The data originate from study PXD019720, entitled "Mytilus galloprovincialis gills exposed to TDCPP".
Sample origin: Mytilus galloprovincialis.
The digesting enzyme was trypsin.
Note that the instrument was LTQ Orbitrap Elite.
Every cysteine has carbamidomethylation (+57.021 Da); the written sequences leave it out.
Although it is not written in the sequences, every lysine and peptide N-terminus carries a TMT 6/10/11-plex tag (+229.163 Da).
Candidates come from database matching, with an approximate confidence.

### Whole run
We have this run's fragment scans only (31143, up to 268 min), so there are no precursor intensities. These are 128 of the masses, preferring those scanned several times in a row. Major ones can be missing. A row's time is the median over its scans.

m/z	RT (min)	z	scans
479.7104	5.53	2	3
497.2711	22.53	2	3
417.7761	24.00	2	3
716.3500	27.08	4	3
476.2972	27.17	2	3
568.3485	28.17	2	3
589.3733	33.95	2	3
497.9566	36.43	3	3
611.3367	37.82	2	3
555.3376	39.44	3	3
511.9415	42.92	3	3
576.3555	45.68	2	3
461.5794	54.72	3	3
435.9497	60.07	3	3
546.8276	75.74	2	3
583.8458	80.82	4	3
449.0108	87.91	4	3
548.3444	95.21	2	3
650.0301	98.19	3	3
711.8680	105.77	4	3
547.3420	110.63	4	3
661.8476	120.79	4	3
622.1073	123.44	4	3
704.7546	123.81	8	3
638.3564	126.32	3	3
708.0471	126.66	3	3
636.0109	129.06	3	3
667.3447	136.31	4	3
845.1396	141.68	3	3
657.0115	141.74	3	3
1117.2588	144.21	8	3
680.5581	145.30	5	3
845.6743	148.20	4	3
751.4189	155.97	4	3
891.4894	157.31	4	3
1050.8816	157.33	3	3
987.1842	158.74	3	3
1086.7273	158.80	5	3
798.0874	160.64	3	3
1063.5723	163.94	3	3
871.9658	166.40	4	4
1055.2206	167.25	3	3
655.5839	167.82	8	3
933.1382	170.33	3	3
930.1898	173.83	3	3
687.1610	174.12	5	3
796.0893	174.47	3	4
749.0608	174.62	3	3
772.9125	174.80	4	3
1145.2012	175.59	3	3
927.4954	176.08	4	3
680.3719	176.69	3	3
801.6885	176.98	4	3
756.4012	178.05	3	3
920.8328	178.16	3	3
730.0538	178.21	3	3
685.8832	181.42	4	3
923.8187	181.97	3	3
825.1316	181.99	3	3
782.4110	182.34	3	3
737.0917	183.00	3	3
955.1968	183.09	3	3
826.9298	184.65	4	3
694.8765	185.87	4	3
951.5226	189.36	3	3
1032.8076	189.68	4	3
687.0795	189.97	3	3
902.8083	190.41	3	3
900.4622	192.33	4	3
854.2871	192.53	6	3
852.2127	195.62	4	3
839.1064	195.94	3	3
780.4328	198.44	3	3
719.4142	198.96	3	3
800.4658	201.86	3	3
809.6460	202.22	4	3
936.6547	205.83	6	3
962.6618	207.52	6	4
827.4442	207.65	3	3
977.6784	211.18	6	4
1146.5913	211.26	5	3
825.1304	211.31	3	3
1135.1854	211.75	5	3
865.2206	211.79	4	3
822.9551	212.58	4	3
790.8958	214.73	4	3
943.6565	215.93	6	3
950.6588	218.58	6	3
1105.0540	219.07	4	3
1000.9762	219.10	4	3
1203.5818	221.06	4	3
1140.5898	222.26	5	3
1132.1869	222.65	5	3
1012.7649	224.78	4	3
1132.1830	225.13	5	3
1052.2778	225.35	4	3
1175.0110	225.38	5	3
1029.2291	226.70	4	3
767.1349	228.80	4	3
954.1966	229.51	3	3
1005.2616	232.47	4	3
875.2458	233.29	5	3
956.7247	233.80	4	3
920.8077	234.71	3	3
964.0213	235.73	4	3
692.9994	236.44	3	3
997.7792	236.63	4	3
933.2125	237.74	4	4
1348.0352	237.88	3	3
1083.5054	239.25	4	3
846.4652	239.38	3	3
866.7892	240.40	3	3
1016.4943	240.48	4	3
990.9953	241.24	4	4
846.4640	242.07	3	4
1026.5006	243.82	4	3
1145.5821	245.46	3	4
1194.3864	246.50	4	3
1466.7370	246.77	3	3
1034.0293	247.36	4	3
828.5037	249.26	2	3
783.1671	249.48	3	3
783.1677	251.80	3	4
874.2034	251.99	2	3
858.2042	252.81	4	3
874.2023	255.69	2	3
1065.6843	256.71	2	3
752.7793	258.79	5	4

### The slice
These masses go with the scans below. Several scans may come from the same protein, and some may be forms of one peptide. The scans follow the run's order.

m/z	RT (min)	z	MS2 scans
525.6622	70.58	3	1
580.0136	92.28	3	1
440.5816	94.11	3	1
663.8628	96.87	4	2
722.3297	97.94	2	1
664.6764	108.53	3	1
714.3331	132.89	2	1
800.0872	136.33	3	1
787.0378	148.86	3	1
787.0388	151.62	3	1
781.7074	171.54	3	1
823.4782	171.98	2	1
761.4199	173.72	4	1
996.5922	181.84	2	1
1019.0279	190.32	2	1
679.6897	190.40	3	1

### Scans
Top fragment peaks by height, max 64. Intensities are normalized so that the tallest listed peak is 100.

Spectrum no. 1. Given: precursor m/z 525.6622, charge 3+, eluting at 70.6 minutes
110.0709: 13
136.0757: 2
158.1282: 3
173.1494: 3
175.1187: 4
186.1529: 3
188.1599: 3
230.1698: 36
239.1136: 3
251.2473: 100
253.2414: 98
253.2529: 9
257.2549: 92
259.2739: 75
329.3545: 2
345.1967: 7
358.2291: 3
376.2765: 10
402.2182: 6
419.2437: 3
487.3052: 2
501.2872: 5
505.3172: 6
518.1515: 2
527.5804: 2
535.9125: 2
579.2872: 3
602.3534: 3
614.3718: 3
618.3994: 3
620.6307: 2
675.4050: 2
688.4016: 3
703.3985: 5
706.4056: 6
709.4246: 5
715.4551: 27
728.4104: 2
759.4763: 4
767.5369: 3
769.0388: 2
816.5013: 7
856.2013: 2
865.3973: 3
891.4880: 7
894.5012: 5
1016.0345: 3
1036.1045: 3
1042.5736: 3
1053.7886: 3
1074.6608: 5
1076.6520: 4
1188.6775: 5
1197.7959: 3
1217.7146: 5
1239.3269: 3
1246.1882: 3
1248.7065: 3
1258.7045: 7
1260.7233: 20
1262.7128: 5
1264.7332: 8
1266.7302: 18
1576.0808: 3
Ions assigned:
mz,ion
230.1698,whole tag
715.4551,y4
376.2765,y1
816.5013,y5
345.1967,b1
402.2182,b2
505.3172,y2
759.4763,b3
618.3994,y3
358.2291,y4 2+
487.3052,y2-H2O
Candidate: DGKTPIEK
Posterior probability: 90%
Alternatives: none
From: EF-hand domain-containing protein (MGAL_10B070001, A0A8B6H0P3)

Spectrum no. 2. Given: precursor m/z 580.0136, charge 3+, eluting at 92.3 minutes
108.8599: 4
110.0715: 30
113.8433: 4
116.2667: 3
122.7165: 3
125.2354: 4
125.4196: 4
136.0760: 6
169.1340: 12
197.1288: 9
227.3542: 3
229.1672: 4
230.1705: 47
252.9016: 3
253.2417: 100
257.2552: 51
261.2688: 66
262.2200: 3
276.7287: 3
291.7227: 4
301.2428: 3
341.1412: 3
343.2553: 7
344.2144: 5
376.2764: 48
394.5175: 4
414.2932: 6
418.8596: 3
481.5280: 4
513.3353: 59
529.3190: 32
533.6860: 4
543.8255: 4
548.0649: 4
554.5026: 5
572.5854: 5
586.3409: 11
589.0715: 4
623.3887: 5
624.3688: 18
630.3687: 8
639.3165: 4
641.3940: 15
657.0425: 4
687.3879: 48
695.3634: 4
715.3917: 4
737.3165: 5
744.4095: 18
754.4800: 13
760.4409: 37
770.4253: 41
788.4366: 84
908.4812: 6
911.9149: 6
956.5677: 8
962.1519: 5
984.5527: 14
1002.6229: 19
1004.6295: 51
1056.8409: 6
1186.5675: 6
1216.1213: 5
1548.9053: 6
Ions assigned:
mz,ion
788.4366,b6
513.3353,y2
376.2764,y1
687.3879,b5
230.1705,whole tag
770.4253,b6-H2O
760.4409,a6
529.3190,b3
110.0715,immonium H
624.3688,y3-NH3
641.3940,y3
984.5527,b8
754.4800,y4
169.1340,int(PV-CO)
197.1288,int(PV)
630.3687,b4
956.5677,a8
343.2553,b1
414.2932,b2
Candidate: LADTGTPVLQHK
Posterior probability: 99%
Alternatives: none
From: Coronin (MGAL_10B069453, A0A8B6CM73)

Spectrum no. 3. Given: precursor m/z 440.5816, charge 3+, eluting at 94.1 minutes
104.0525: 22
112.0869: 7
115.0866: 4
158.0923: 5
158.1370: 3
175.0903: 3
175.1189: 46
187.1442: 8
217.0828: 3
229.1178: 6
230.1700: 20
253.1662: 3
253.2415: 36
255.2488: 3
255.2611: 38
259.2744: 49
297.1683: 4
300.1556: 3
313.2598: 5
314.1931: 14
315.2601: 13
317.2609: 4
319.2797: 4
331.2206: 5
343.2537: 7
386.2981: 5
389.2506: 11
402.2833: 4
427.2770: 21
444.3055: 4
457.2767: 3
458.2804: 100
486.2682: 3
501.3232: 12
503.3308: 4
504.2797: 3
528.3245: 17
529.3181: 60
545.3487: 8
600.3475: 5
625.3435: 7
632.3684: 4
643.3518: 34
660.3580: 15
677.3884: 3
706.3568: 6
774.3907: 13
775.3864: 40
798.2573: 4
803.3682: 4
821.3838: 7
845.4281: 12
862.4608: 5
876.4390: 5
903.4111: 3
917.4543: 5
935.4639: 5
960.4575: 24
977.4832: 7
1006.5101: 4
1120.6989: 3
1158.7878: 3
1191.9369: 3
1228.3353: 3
Ions assigned:
mz,ion
458.2804,b2
529.3181,b3
175.1189,y1
775.3864,b5
643.3518,y5-NH3
960.4575,y8-NH3
104.0525,immonium M
427.2770,y3-NH3
230.1700,whole tag
528.3245,y4-NH3
660.3580,b4
314.1931,y2-NH3
315.2601,a1
774.3907,y6-NH3
501.3232,a3
845.4281,y7-NH3
545.3487,y4
112.0869,immonium R-NH3
343.2537,b1
977.4832,y8
158.0923,y1-NH3
876.4390,b6
331.2206,y2
862.4608,y7
632.3684,a4
444.3055,y3
217.0828,int(DT)
486.2682,int(DTLR)
Candidate: LDAMDTLRR
Posterior probability: 99%
Alternatives: none
From: Mitochondria-eating protein (MGAL_10B062351, A0A8B6E8G2)

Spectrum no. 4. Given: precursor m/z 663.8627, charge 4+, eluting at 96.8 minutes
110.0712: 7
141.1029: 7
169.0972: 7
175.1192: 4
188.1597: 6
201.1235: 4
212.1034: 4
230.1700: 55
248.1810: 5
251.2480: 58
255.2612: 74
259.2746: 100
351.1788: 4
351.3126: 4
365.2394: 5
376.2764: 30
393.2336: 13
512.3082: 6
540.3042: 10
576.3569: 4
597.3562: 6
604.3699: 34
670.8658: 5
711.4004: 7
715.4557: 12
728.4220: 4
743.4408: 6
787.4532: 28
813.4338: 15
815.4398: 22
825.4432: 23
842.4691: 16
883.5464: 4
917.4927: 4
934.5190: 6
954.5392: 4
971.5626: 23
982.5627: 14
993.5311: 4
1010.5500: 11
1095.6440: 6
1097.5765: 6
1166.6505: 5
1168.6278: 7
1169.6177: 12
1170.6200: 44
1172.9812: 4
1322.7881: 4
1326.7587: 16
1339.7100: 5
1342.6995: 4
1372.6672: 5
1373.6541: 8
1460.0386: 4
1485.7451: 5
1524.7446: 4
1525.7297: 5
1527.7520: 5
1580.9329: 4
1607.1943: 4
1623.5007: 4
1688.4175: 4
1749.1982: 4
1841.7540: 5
Ions assigned:
mz,ion
230.1700,whole tag
604.3699,y3
376.2764,y1
971.5626,y6
825.4432,b5-NH3
842.4691,b5
813.4338,y12-NH3 2+
982.5627,a7
1010.5500,b7
711.4004,b4-NH3
743.4408,y4-NH3
597.3562,b3-NH3
1339.7100,b10
954.5392,y6-NH3
993.5311,b7-NH3
728.4220,b4
Candidate: LRDNNPAITDLNDPNRPMK
Posterior probability: 90%
Alternatives: none
From: Mitochondria-eating protein (MGAL_10B067392, A0A8B6D3I1)

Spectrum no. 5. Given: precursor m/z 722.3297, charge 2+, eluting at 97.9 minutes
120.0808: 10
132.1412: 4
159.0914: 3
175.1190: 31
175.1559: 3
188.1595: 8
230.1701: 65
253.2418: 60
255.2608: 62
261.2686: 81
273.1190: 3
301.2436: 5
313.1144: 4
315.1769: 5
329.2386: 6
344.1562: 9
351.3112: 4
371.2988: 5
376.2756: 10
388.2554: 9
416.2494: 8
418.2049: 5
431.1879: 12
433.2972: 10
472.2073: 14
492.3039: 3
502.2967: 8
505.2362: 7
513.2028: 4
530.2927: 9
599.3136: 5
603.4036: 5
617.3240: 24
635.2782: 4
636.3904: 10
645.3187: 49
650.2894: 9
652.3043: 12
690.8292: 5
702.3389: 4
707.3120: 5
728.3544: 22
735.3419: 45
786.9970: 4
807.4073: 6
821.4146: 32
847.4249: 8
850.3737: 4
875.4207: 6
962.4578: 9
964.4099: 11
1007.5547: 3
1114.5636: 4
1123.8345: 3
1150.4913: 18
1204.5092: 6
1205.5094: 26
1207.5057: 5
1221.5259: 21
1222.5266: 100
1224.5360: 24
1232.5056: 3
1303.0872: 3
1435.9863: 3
Ions assigned:
mz,ion
230.1701,whole tag
645.3187,b3
735.3419,y6-CH4SO
175.1190,y1
617.3240,a3
728.3544,b4-CH4SO
652.3043,y5
964.4099,y8-CH4SO
120.0808,immonium F
962.4578,b6-CH4SO
388.2554,a1
530.2927,b2
416.2494,b1
502.2967,a2
505.2362,y4
875.4207,b5-CH4SO
418.2049,y3
635.2782,y5-NH3
850.3737,y7-CH4SO
273.1190,y2-NH3
159.0914,immonium W
Candidate: WNDM[Oxidation]FSQDR
Posterior probability: 99%
Alternatives: none
From: Mitochondria-eating protein (MGAL_10B062351, A0A8B6E8G2)

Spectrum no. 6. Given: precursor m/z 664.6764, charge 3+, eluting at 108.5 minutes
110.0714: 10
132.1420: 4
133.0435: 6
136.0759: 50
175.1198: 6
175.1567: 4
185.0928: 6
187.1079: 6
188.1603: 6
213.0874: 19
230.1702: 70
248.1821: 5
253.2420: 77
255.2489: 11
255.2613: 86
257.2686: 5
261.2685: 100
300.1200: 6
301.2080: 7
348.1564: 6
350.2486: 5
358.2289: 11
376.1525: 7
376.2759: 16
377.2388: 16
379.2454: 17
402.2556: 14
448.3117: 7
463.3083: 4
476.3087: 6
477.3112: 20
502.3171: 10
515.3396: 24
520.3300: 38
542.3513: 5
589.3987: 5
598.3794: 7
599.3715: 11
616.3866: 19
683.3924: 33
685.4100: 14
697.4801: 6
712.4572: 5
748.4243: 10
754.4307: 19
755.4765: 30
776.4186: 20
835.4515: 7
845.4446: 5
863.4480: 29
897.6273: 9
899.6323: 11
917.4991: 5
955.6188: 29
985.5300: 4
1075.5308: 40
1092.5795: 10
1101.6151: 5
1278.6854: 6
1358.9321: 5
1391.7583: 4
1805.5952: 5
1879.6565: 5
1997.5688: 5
Ions assigned:
mz,ion
230.1702,whole tag
136.0759,immonium Y
1075.5308,b8
520.3300,y3
683.3924,y4
863.4480,b6
515.3396,b3
776.4186,b5
754.4307,y5
616.3866,b4
376.2759,y1
402.2556,b2
748.4243,a5
502.3171,y3-H2O
301.2080,b1
835.4515,a6
598.3794,b4-H2O
376.1525,int(PDY)
300.1200,int(SPD)
133.0435,immonium C(cam)
917.4991,y6
845.4446,b6-H2O
463.3083,y2
Candidate: ATLTCSPDYAYGSK
Posterior probability: 99%
Alternatives: none
From: peptidylprolyl isomerase (MGAL_10B058878, A0A8B6FDL4)

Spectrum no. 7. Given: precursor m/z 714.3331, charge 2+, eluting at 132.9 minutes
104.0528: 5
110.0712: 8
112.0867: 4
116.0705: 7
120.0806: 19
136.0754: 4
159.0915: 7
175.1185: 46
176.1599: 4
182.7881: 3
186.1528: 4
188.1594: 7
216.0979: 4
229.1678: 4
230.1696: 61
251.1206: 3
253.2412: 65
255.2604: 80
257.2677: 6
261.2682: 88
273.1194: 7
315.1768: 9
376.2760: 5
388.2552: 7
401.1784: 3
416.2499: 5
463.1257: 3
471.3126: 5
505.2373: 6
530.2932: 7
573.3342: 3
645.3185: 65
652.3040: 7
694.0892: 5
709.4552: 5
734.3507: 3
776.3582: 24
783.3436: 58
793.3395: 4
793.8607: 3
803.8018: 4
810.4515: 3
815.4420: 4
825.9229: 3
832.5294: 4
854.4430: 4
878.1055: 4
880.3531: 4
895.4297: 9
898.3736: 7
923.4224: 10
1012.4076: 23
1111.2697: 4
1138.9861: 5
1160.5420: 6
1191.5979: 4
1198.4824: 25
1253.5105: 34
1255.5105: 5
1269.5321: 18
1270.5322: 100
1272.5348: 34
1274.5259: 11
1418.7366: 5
Against scan 5, this peptide measures about 15.99 Da lighter. Recurring here: that scan's b1, b2, b3, y1, y4 and y5.
Ions assigned:
mz,ion
645.3185,b3
230.1696,whole tag
783.3436,y6
175.1185,y1
776.3582,b4
1012.4076,y8
120.0806,immonium F
923.4224,b5
895.4297,a5
898.3736,y7
388.2552,a1
652.3040,y5
159.0915,immonium W
530.2932,b2
273.1194,y2-NH3
505.2373,y4
416.2499,b1
104.0528,immonium M
880.3531,y7-H2O
112.0867,immonium R-NH3
401.1784,y3-NH3
Candidate: WNDMFSQDR
Posterior probability: 99%
Alternatives: none
From: Mitochondria-eating protein (MGAL_10B062351, A0A8B6E8G2)

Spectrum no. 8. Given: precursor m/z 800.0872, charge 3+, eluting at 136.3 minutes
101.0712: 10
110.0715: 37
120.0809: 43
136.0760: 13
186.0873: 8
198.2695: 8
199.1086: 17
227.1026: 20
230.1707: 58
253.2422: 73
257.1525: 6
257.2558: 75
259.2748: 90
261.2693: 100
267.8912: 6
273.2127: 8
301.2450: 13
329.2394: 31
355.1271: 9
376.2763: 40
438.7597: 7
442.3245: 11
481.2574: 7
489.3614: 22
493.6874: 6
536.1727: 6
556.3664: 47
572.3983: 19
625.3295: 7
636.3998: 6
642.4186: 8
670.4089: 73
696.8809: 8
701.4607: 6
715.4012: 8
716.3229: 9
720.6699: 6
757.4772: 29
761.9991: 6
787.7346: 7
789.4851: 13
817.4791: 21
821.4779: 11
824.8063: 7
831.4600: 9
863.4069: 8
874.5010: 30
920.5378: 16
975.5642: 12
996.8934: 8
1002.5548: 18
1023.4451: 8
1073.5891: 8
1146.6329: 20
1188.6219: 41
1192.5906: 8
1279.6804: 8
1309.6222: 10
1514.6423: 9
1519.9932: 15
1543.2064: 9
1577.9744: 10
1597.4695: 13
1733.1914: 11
Ions assigned:
mz,ion
670.4089,b4
230.1707,whole tag
556.3664,b3
120.0809,immonium F
1188.6219,b9
376.2763,y1
329.2394,b1
874.5010,b6
757.4772,y5-CH4SO
489.3614,y2
817.4791,b5
1146.6329,y8-CH4SO
572.3983,y3-CH4SO
1002.5548,b7
920.5378,y6-CH4SO
301.2450,a1
789.4851,a5
136.0760,immonium Y
821.4779,y5
442.3245,b2
101.0712,immonium Q
1073.5891,b8
642.4186,a4
636.3998,y3
Candidate: VINNFGQADPEYGQM[Oxidation]IK
Posterior probability: 99%
Alternatives: none
From: Catalase (MGAL_10B010952, A0A8B6BJ32)

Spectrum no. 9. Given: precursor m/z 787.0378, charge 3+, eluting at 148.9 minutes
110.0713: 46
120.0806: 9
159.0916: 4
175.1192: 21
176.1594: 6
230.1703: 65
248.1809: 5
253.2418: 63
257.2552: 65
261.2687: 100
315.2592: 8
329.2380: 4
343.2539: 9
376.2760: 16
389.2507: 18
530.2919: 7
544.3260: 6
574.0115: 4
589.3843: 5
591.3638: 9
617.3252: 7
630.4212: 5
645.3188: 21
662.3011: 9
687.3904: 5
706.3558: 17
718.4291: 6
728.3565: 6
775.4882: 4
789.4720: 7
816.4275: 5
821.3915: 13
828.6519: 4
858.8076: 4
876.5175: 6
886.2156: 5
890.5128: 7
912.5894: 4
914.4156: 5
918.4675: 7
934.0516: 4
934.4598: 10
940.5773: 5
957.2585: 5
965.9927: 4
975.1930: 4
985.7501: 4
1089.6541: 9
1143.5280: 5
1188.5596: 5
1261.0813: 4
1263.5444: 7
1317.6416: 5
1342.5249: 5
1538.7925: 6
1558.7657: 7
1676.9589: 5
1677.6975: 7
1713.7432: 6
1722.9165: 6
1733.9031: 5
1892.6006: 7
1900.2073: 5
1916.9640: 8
Against scan 5, this peptide measures about 915.45 Da heavier. Shared peaks include scan 5's b2, b3 and y1.
Ions assigned:
mz,ion
230.1703,whole tag
175.1192,y1
645.3188,b3
389.2507,y3
706.3558,y6
934.4598,y8
120.0806,immonium F
617.3252,a3
530.2919,b2
728.3565,b4-CH4SO
1188.5596,y10-NH3
159.0916,immonium W
Candidate: WNDM[Oxidation]FSQDRLDAMDTLR
Posterior probability: 90%
Alternatives: none
From: Mitochondria-eating protein (MGAL_10B062351, A0A8B6E8G2)

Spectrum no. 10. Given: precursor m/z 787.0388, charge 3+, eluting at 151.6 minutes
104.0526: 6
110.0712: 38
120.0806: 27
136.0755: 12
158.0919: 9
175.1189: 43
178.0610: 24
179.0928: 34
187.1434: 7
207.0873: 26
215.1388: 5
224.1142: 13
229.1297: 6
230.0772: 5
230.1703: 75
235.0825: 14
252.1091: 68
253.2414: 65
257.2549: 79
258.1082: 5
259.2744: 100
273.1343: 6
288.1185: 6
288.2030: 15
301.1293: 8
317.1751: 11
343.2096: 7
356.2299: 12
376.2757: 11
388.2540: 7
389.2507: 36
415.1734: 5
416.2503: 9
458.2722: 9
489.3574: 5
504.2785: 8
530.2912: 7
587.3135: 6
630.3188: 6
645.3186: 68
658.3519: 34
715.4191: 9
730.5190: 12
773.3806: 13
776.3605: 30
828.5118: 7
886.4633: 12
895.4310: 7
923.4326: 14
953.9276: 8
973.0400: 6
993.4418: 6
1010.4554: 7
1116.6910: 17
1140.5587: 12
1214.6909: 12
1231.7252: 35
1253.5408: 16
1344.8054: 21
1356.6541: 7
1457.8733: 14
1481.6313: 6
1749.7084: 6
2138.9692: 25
The same precursor as scan 9, but 3 min later. A modification may sit on another residue here, which would move the fragments between the two sites. Recurring here: scan 9's b2, b3, y1 and y3.
Ions assigned:
mz,ion
230.1703,whole tag
645.3186,b3
175.1189,y1
389.2507,y3
658.3519,y6-CH4SO
776.3605,b4
120.0806,immonium F
1253.5408,b8
288.2030,y2
923.4326,b5
773.3806,y7-CH4SO
886.4633,y8-CH4SO
158.0919,y1-NH3
416.2503,b1
504.2785,y4
1010.4554,b6
530.2912,b2
895.4310,a5
388.2540,a1
587.3135,y5-CH4SO
993.4418,b6-NH3
104.0526,immonium M
Candidate: WNDMFSQDRLDAM[Oxidation]DTLR
Posterior probability: 99%
Alternatives: none
From: Mitochondria-eating protein (MGAL_10B062351, A0A8B6E8G2)

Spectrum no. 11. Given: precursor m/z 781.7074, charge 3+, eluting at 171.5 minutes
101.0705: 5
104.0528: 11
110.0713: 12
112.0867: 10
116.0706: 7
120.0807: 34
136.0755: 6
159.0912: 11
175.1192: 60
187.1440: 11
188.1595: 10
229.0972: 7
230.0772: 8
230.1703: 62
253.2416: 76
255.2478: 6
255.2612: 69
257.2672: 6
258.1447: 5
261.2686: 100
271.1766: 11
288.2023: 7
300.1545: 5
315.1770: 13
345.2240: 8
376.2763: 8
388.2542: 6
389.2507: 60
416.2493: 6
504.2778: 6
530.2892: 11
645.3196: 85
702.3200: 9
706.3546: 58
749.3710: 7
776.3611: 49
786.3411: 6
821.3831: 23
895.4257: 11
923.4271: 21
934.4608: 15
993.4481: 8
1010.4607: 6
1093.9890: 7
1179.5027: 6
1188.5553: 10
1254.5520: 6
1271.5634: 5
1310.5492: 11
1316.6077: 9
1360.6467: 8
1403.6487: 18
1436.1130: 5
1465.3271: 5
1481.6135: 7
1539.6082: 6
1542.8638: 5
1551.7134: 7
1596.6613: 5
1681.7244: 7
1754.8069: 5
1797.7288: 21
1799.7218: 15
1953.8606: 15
Relative to scan 9, this peptide measures about 15.99 Da lighter. The peaks in common include scan 9's b2, b3, y1, y3, y6 and y8.
Ions assigned:
mz,ion
645.3196,b3
230.1703,whole tag
389.2507,y3
175.1192,y1
706.3546,y6
776.3611,b4
120.0807,immonium F
821.3831,y7
923.4271,b5
1403.6487,y12-NH3
934.4608,y8
159.0912,immonium W
271.1766,y2-NH3
530.2892,b2
104.0528,immonium M
112.0867,immonium R-NH3
230.0772,int(ND)
288.2023,y2
416.2493,b1
388.2542,a1
1010.4607,b6
504.2778,y4
300.1545,int(LDA)
101.0705,immonium Q
Candidate: WNDMFSQDRLDAMDTLR
Posterior probability: 99%
Alternatives: none
From: Mitochondria-eating protein (MGAL_10B062351, A0A8B6E8G2)

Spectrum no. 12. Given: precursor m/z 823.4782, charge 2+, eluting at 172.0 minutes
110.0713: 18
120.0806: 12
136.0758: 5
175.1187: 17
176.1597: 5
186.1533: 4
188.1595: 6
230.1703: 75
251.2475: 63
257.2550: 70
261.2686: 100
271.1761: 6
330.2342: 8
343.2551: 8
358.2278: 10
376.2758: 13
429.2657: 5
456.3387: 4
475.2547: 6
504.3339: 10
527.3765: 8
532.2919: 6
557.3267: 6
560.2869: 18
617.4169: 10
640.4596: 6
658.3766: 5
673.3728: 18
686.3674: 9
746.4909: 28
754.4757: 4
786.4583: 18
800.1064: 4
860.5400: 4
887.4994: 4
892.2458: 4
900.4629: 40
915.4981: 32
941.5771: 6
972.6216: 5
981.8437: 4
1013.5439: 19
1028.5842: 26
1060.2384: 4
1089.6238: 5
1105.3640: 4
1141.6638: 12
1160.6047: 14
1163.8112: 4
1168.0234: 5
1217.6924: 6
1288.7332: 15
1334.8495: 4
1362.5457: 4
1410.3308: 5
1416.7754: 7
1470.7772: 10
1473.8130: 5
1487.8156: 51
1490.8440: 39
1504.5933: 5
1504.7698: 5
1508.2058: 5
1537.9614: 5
Ions assigned:
mz,ion
230.1703,whole tag
900.4629,b6
746.4909,y6
1013.5439,b7
175.1187,y1
1288.7332,y11
1160.6047,b8
120.0806,immonium F
358.2278,b1
686.3674,b4
330.2342,a1
1217.6924,y10
557.3267,b3
271.1761,y2-NH3
475.2547,int(VDLF)
429.2657,b2
1089.6238,y9
Candidate: QAQEVDLFVVLR
Posterior probability: 99%
Alternatives: none
From: Beta-galactosidase (MGAL_10B038393, A0A8B6GLG1)

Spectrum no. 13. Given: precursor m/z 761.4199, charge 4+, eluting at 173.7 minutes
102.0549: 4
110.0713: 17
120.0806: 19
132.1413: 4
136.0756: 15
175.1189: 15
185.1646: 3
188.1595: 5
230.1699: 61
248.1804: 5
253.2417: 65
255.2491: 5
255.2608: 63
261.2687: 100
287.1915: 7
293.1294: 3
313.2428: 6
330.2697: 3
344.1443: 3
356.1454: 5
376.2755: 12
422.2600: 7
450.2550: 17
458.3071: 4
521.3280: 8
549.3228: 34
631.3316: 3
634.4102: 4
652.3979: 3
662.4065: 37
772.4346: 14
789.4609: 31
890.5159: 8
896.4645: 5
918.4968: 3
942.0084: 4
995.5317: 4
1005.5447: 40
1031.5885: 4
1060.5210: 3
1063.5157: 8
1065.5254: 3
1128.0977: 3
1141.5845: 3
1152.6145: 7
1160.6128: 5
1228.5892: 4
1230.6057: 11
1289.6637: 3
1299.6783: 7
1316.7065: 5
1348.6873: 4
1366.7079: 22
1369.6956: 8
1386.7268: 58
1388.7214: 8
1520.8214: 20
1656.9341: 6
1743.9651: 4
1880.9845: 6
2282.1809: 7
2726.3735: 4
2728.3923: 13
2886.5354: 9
Ions assigned:
mz,ion
230.1699,whole tag
1386.7268,y9
1005.5447,b7
662.4065,b4
549.3228,b3
789.4609,y4
120.0806,immonium F
450.2550,b2
136.0756,immonium Y
175.1189,y1
772.4346,y4-NH3
521.3280,a3
1369.6956,y9-NH3
890.5159,b6
287.1915,b1
1299.6783,b9
2282.1809,y14
422.2600,a2
1152.6145,b8
1656.9341,b10
356.1454,int(PEE)
1160.6128,y7
942.0084,b12 2+
1031.5885,y6
102.0549,immonium E
1743.9651,y10
634.4102,a4
344.1443,int(VED)
652.3979,int(FFK)
1289.6637,y8
918.4968,y5
1141.5845,y14 2+
Candidate: GYVIVEDFFKPEELEPCKR
Posterior probability: 99%
Alternatives: none
From: Uncharacterized protein (MGAL_10B005155, A0A8B6FN63)

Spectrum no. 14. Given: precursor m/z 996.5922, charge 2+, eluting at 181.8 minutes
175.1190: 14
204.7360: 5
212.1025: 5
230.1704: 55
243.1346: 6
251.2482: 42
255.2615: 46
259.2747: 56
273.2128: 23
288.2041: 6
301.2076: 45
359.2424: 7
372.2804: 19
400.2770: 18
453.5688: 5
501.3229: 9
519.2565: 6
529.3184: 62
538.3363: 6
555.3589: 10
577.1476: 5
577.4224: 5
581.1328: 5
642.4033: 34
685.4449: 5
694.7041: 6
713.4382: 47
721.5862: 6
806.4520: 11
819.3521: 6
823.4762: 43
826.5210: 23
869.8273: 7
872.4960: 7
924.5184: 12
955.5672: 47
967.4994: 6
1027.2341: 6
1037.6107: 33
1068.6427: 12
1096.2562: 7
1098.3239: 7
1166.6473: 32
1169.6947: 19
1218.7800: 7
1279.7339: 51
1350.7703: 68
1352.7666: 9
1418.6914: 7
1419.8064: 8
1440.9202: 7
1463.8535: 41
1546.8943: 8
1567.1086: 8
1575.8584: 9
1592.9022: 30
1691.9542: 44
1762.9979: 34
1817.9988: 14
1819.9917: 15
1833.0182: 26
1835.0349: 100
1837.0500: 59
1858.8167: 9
Ions assigned:
mz,ion
1350.7703,y13
529.3184,b3
230.1704,whole tag
1279.7339,y12
955.5672,b7
713.4382,b5
301.2076,b1
1691.9542,y16
823.4762,y8
1463.8535,y14
642.4033,b4
1037.6107,y10
1166.6473,y11
1592.9022,y15
826.5210,b6
273.2128,a1
1169.6947,b9
372.2804,a2
400.2770,b2
175.1190,y1
924.5184,y9
1068.6427,b8
806.4520,y8-NH3
555.3589,y5
1575.8584,y15-NH3
501.3229,a3
1419.8064,b12-H2O
359.2424,y3
538.3363,y5-NH3
288.2041,y2
243.1346,int(EL)
212.1025,int(PN)
685.4449,a5
Candidate: AVELALEITPNGPVALR
Posterior probability: 99%
Alternatives: none
From: Methylglutaconyl-CoA hydratase (MGAL_10B074848, A0A8B6DNE4)

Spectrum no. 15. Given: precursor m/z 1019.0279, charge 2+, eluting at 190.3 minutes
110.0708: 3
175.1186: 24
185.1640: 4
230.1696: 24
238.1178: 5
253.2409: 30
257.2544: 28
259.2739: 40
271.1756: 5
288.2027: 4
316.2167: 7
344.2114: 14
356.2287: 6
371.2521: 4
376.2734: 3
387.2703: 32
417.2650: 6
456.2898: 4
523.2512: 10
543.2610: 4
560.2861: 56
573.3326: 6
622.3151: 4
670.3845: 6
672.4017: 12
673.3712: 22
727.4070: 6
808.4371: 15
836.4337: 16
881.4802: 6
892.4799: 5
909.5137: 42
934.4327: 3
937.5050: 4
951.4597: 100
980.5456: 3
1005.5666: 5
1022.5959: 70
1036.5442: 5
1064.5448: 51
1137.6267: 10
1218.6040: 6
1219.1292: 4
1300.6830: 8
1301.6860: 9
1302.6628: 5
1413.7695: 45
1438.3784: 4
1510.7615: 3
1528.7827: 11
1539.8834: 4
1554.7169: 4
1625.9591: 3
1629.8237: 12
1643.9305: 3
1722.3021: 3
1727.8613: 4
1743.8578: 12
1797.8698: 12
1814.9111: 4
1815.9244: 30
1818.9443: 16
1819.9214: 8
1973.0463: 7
Ions assigned:
mz,ion
951.4597,b6
1022.5959,y10-CH4SO
560.2861,b3
1064.5448,b7
1413.7695,y13-CH4SO
909.5137,y9-CH4SO
387.2703,y3
175.1186,y1
230.1696,whole tag
673.3712,b4
836.4337,b5
808.4371,a5
344.2114,b1
672.4017,y6
1137.6267,y11-CH4SO
1301.6860,y12-CH4SO iso1
1300.6830,y12-CH4SO
316.2167,a1
417.2650,a2
573.3326,y5
271.1756,y2-NH3
1036.5442,a7
543.2610,b3-NH3
288.2027,y2
934.4327,b6-NH3
Candidate: NTDLYDLPGM[Oxidation]VADVLR
Posterior probability: 98%
Alternatives: none
From: Mitochondria-eating protein (MGAL_10B062351, A0A8B6E8G2)

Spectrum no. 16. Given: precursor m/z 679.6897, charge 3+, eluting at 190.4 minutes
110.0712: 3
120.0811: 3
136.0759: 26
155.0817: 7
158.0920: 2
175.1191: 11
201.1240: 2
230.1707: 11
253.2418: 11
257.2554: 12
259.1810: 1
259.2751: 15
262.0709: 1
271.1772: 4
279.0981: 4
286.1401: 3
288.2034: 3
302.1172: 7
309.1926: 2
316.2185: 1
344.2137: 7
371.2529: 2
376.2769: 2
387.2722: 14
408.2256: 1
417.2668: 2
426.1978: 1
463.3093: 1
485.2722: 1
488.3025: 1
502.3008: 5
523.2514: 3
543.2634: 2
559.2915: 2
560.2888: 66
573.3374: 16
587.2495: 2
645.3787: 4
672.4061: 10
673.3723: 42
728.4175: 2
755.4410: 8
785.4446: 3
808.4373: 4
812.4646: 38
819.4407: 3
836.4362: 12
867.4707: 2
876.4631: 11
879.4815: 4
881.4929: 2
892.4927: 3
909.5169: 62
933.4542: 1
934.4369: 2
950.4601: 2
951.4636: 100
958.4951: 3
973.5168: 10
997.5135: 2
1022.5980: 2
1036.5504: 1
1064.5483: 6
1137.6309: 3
The same neutral mass as scan 15, at another charge and at about the same time. Recurring here: that scan's b5, b6, b7, y1, y2, y3, y5 and y6.
Ions assigned:
mz,ion
951.4636,b6
560.2888,b3
909.5169,y9-CH4SO
673.3723,b4
812.4646,y8-CH4SO
136.0759,immonium Y
573.3374,y5
387.2722,y3
836.4362,b5
175.1191,y1
876.4631,y8
230.1707,whole tag
973.5168,y9
672.4061,y6
755.4410,y7-CH4SO
344.2137,b1
302.1172,int(PGM[Oxidation])
155.0817,int(PG)
1064.5483,b7
502.3008,y4
645.3787,a4
279.0981,int(YD)
808.4373,a5
271.1772,y2-NH3
1137.6309,y11-CH4SO
286.1401,int(VAD)
819.4407,y7
288.2034,y2
417.2668,a2
1022.5980,y10-CH4SO
587.2495,int(PGM[Oxidation]VAD)
934.4369,b6-NH3
543.2634,b3-NH3
158.0920,y1-NH3
485.2722,y4-NH3
316.2185,a1
1036.5504,a7
933.4542,b6-H2O
Candidate: NTDLYDLPGM[Oxidation]VADVLR
Posterior probability: 99%
Alternatives: none
From: Mitochondria-eating protein (MGAL_10B062351, A0A8B6E8G2)

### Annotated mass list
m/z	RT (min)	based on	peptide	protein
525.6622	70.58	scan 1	DGKTPIEK	EF-hand domain-containing protein (A0A8B6H0P3)
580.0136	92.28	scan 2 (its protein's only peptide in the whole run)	LADTGTPVLQHK	Coronin (A0A8B6CM73) (rests on one peptide)
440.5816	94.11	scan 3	LDAMDTLRR	Mitochondria-eating protein (A0A8B6E8G2)
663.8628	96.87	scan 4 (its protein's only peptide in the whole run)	LRDNNPAITDLNDPNRPMK	Mitochondria-eating protein (A0A8B6D3I1) (rests on one peptide)
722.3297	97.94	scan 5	WNDM[Oxidation]FSQDR	Mitochondria-eating protein (A0A8B6E8G2)
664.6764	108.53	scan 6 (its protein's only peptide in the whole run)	ATLTCSPDYAYGSK	peptidylprolyl isomerase (A0A8B6FDL4) (rests on one peptide)
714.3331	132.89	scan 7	WNDMFSQDR	Mitochondria-eating protein (A0A8B6E8G2)
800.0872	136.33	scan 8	VINNFGQADPEYGQM[Oxidation]IK	Catalase (A0A8B6BJ32)
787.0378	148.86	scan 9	WNDM[Oxidation]FSQDRLDAMDTLR	Mitochondria-eating protein (A0A8B6E8G2)
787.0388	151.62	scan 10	WNDMFSQDRLDAM[Oxidation]DTLR	Mitochondria-eating protein (A0A8B6E8G2)
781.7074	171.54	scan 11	WNDMFSQDRLDAMDTLR	Mitochondria-eating protein (A0A8B6E8G2)
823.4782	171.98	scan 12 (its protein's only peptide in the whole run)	QAQEVDLFVVLR	Beta-galactosidase (A0A8B6GLG1) (rests on one peptide)
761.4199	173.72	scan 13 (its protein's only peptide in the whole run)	GYVIVEDFFKPEELEPCKR	Uncharacterized protein (A0A8B6FN63) (rests on one peptide)
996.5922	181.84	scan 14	AVELALEITPNGPVALR	Methylglutaconyl-CoA hydratase (A0A8B6DNE4)
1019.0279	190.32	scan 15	NTDLYDLPGM[Oxidation]VADVLR	Mitochondria-eating protein (A0A8B6E8G2)
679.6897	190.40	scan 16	NTDLYDLPGM[Oxidation]VADVLR	Mitochondria-eating protein (A0A8B6E8G2)

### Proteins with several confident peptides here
- Scans 3, 5, 7, 9, 10, 11, 15 and 16: 4 peptides of Mitochondria-eating protein (MGAL_10B062351, A0A8B6E8G2). These scans cover residues 324-341 and 400-415 of its 809 residues.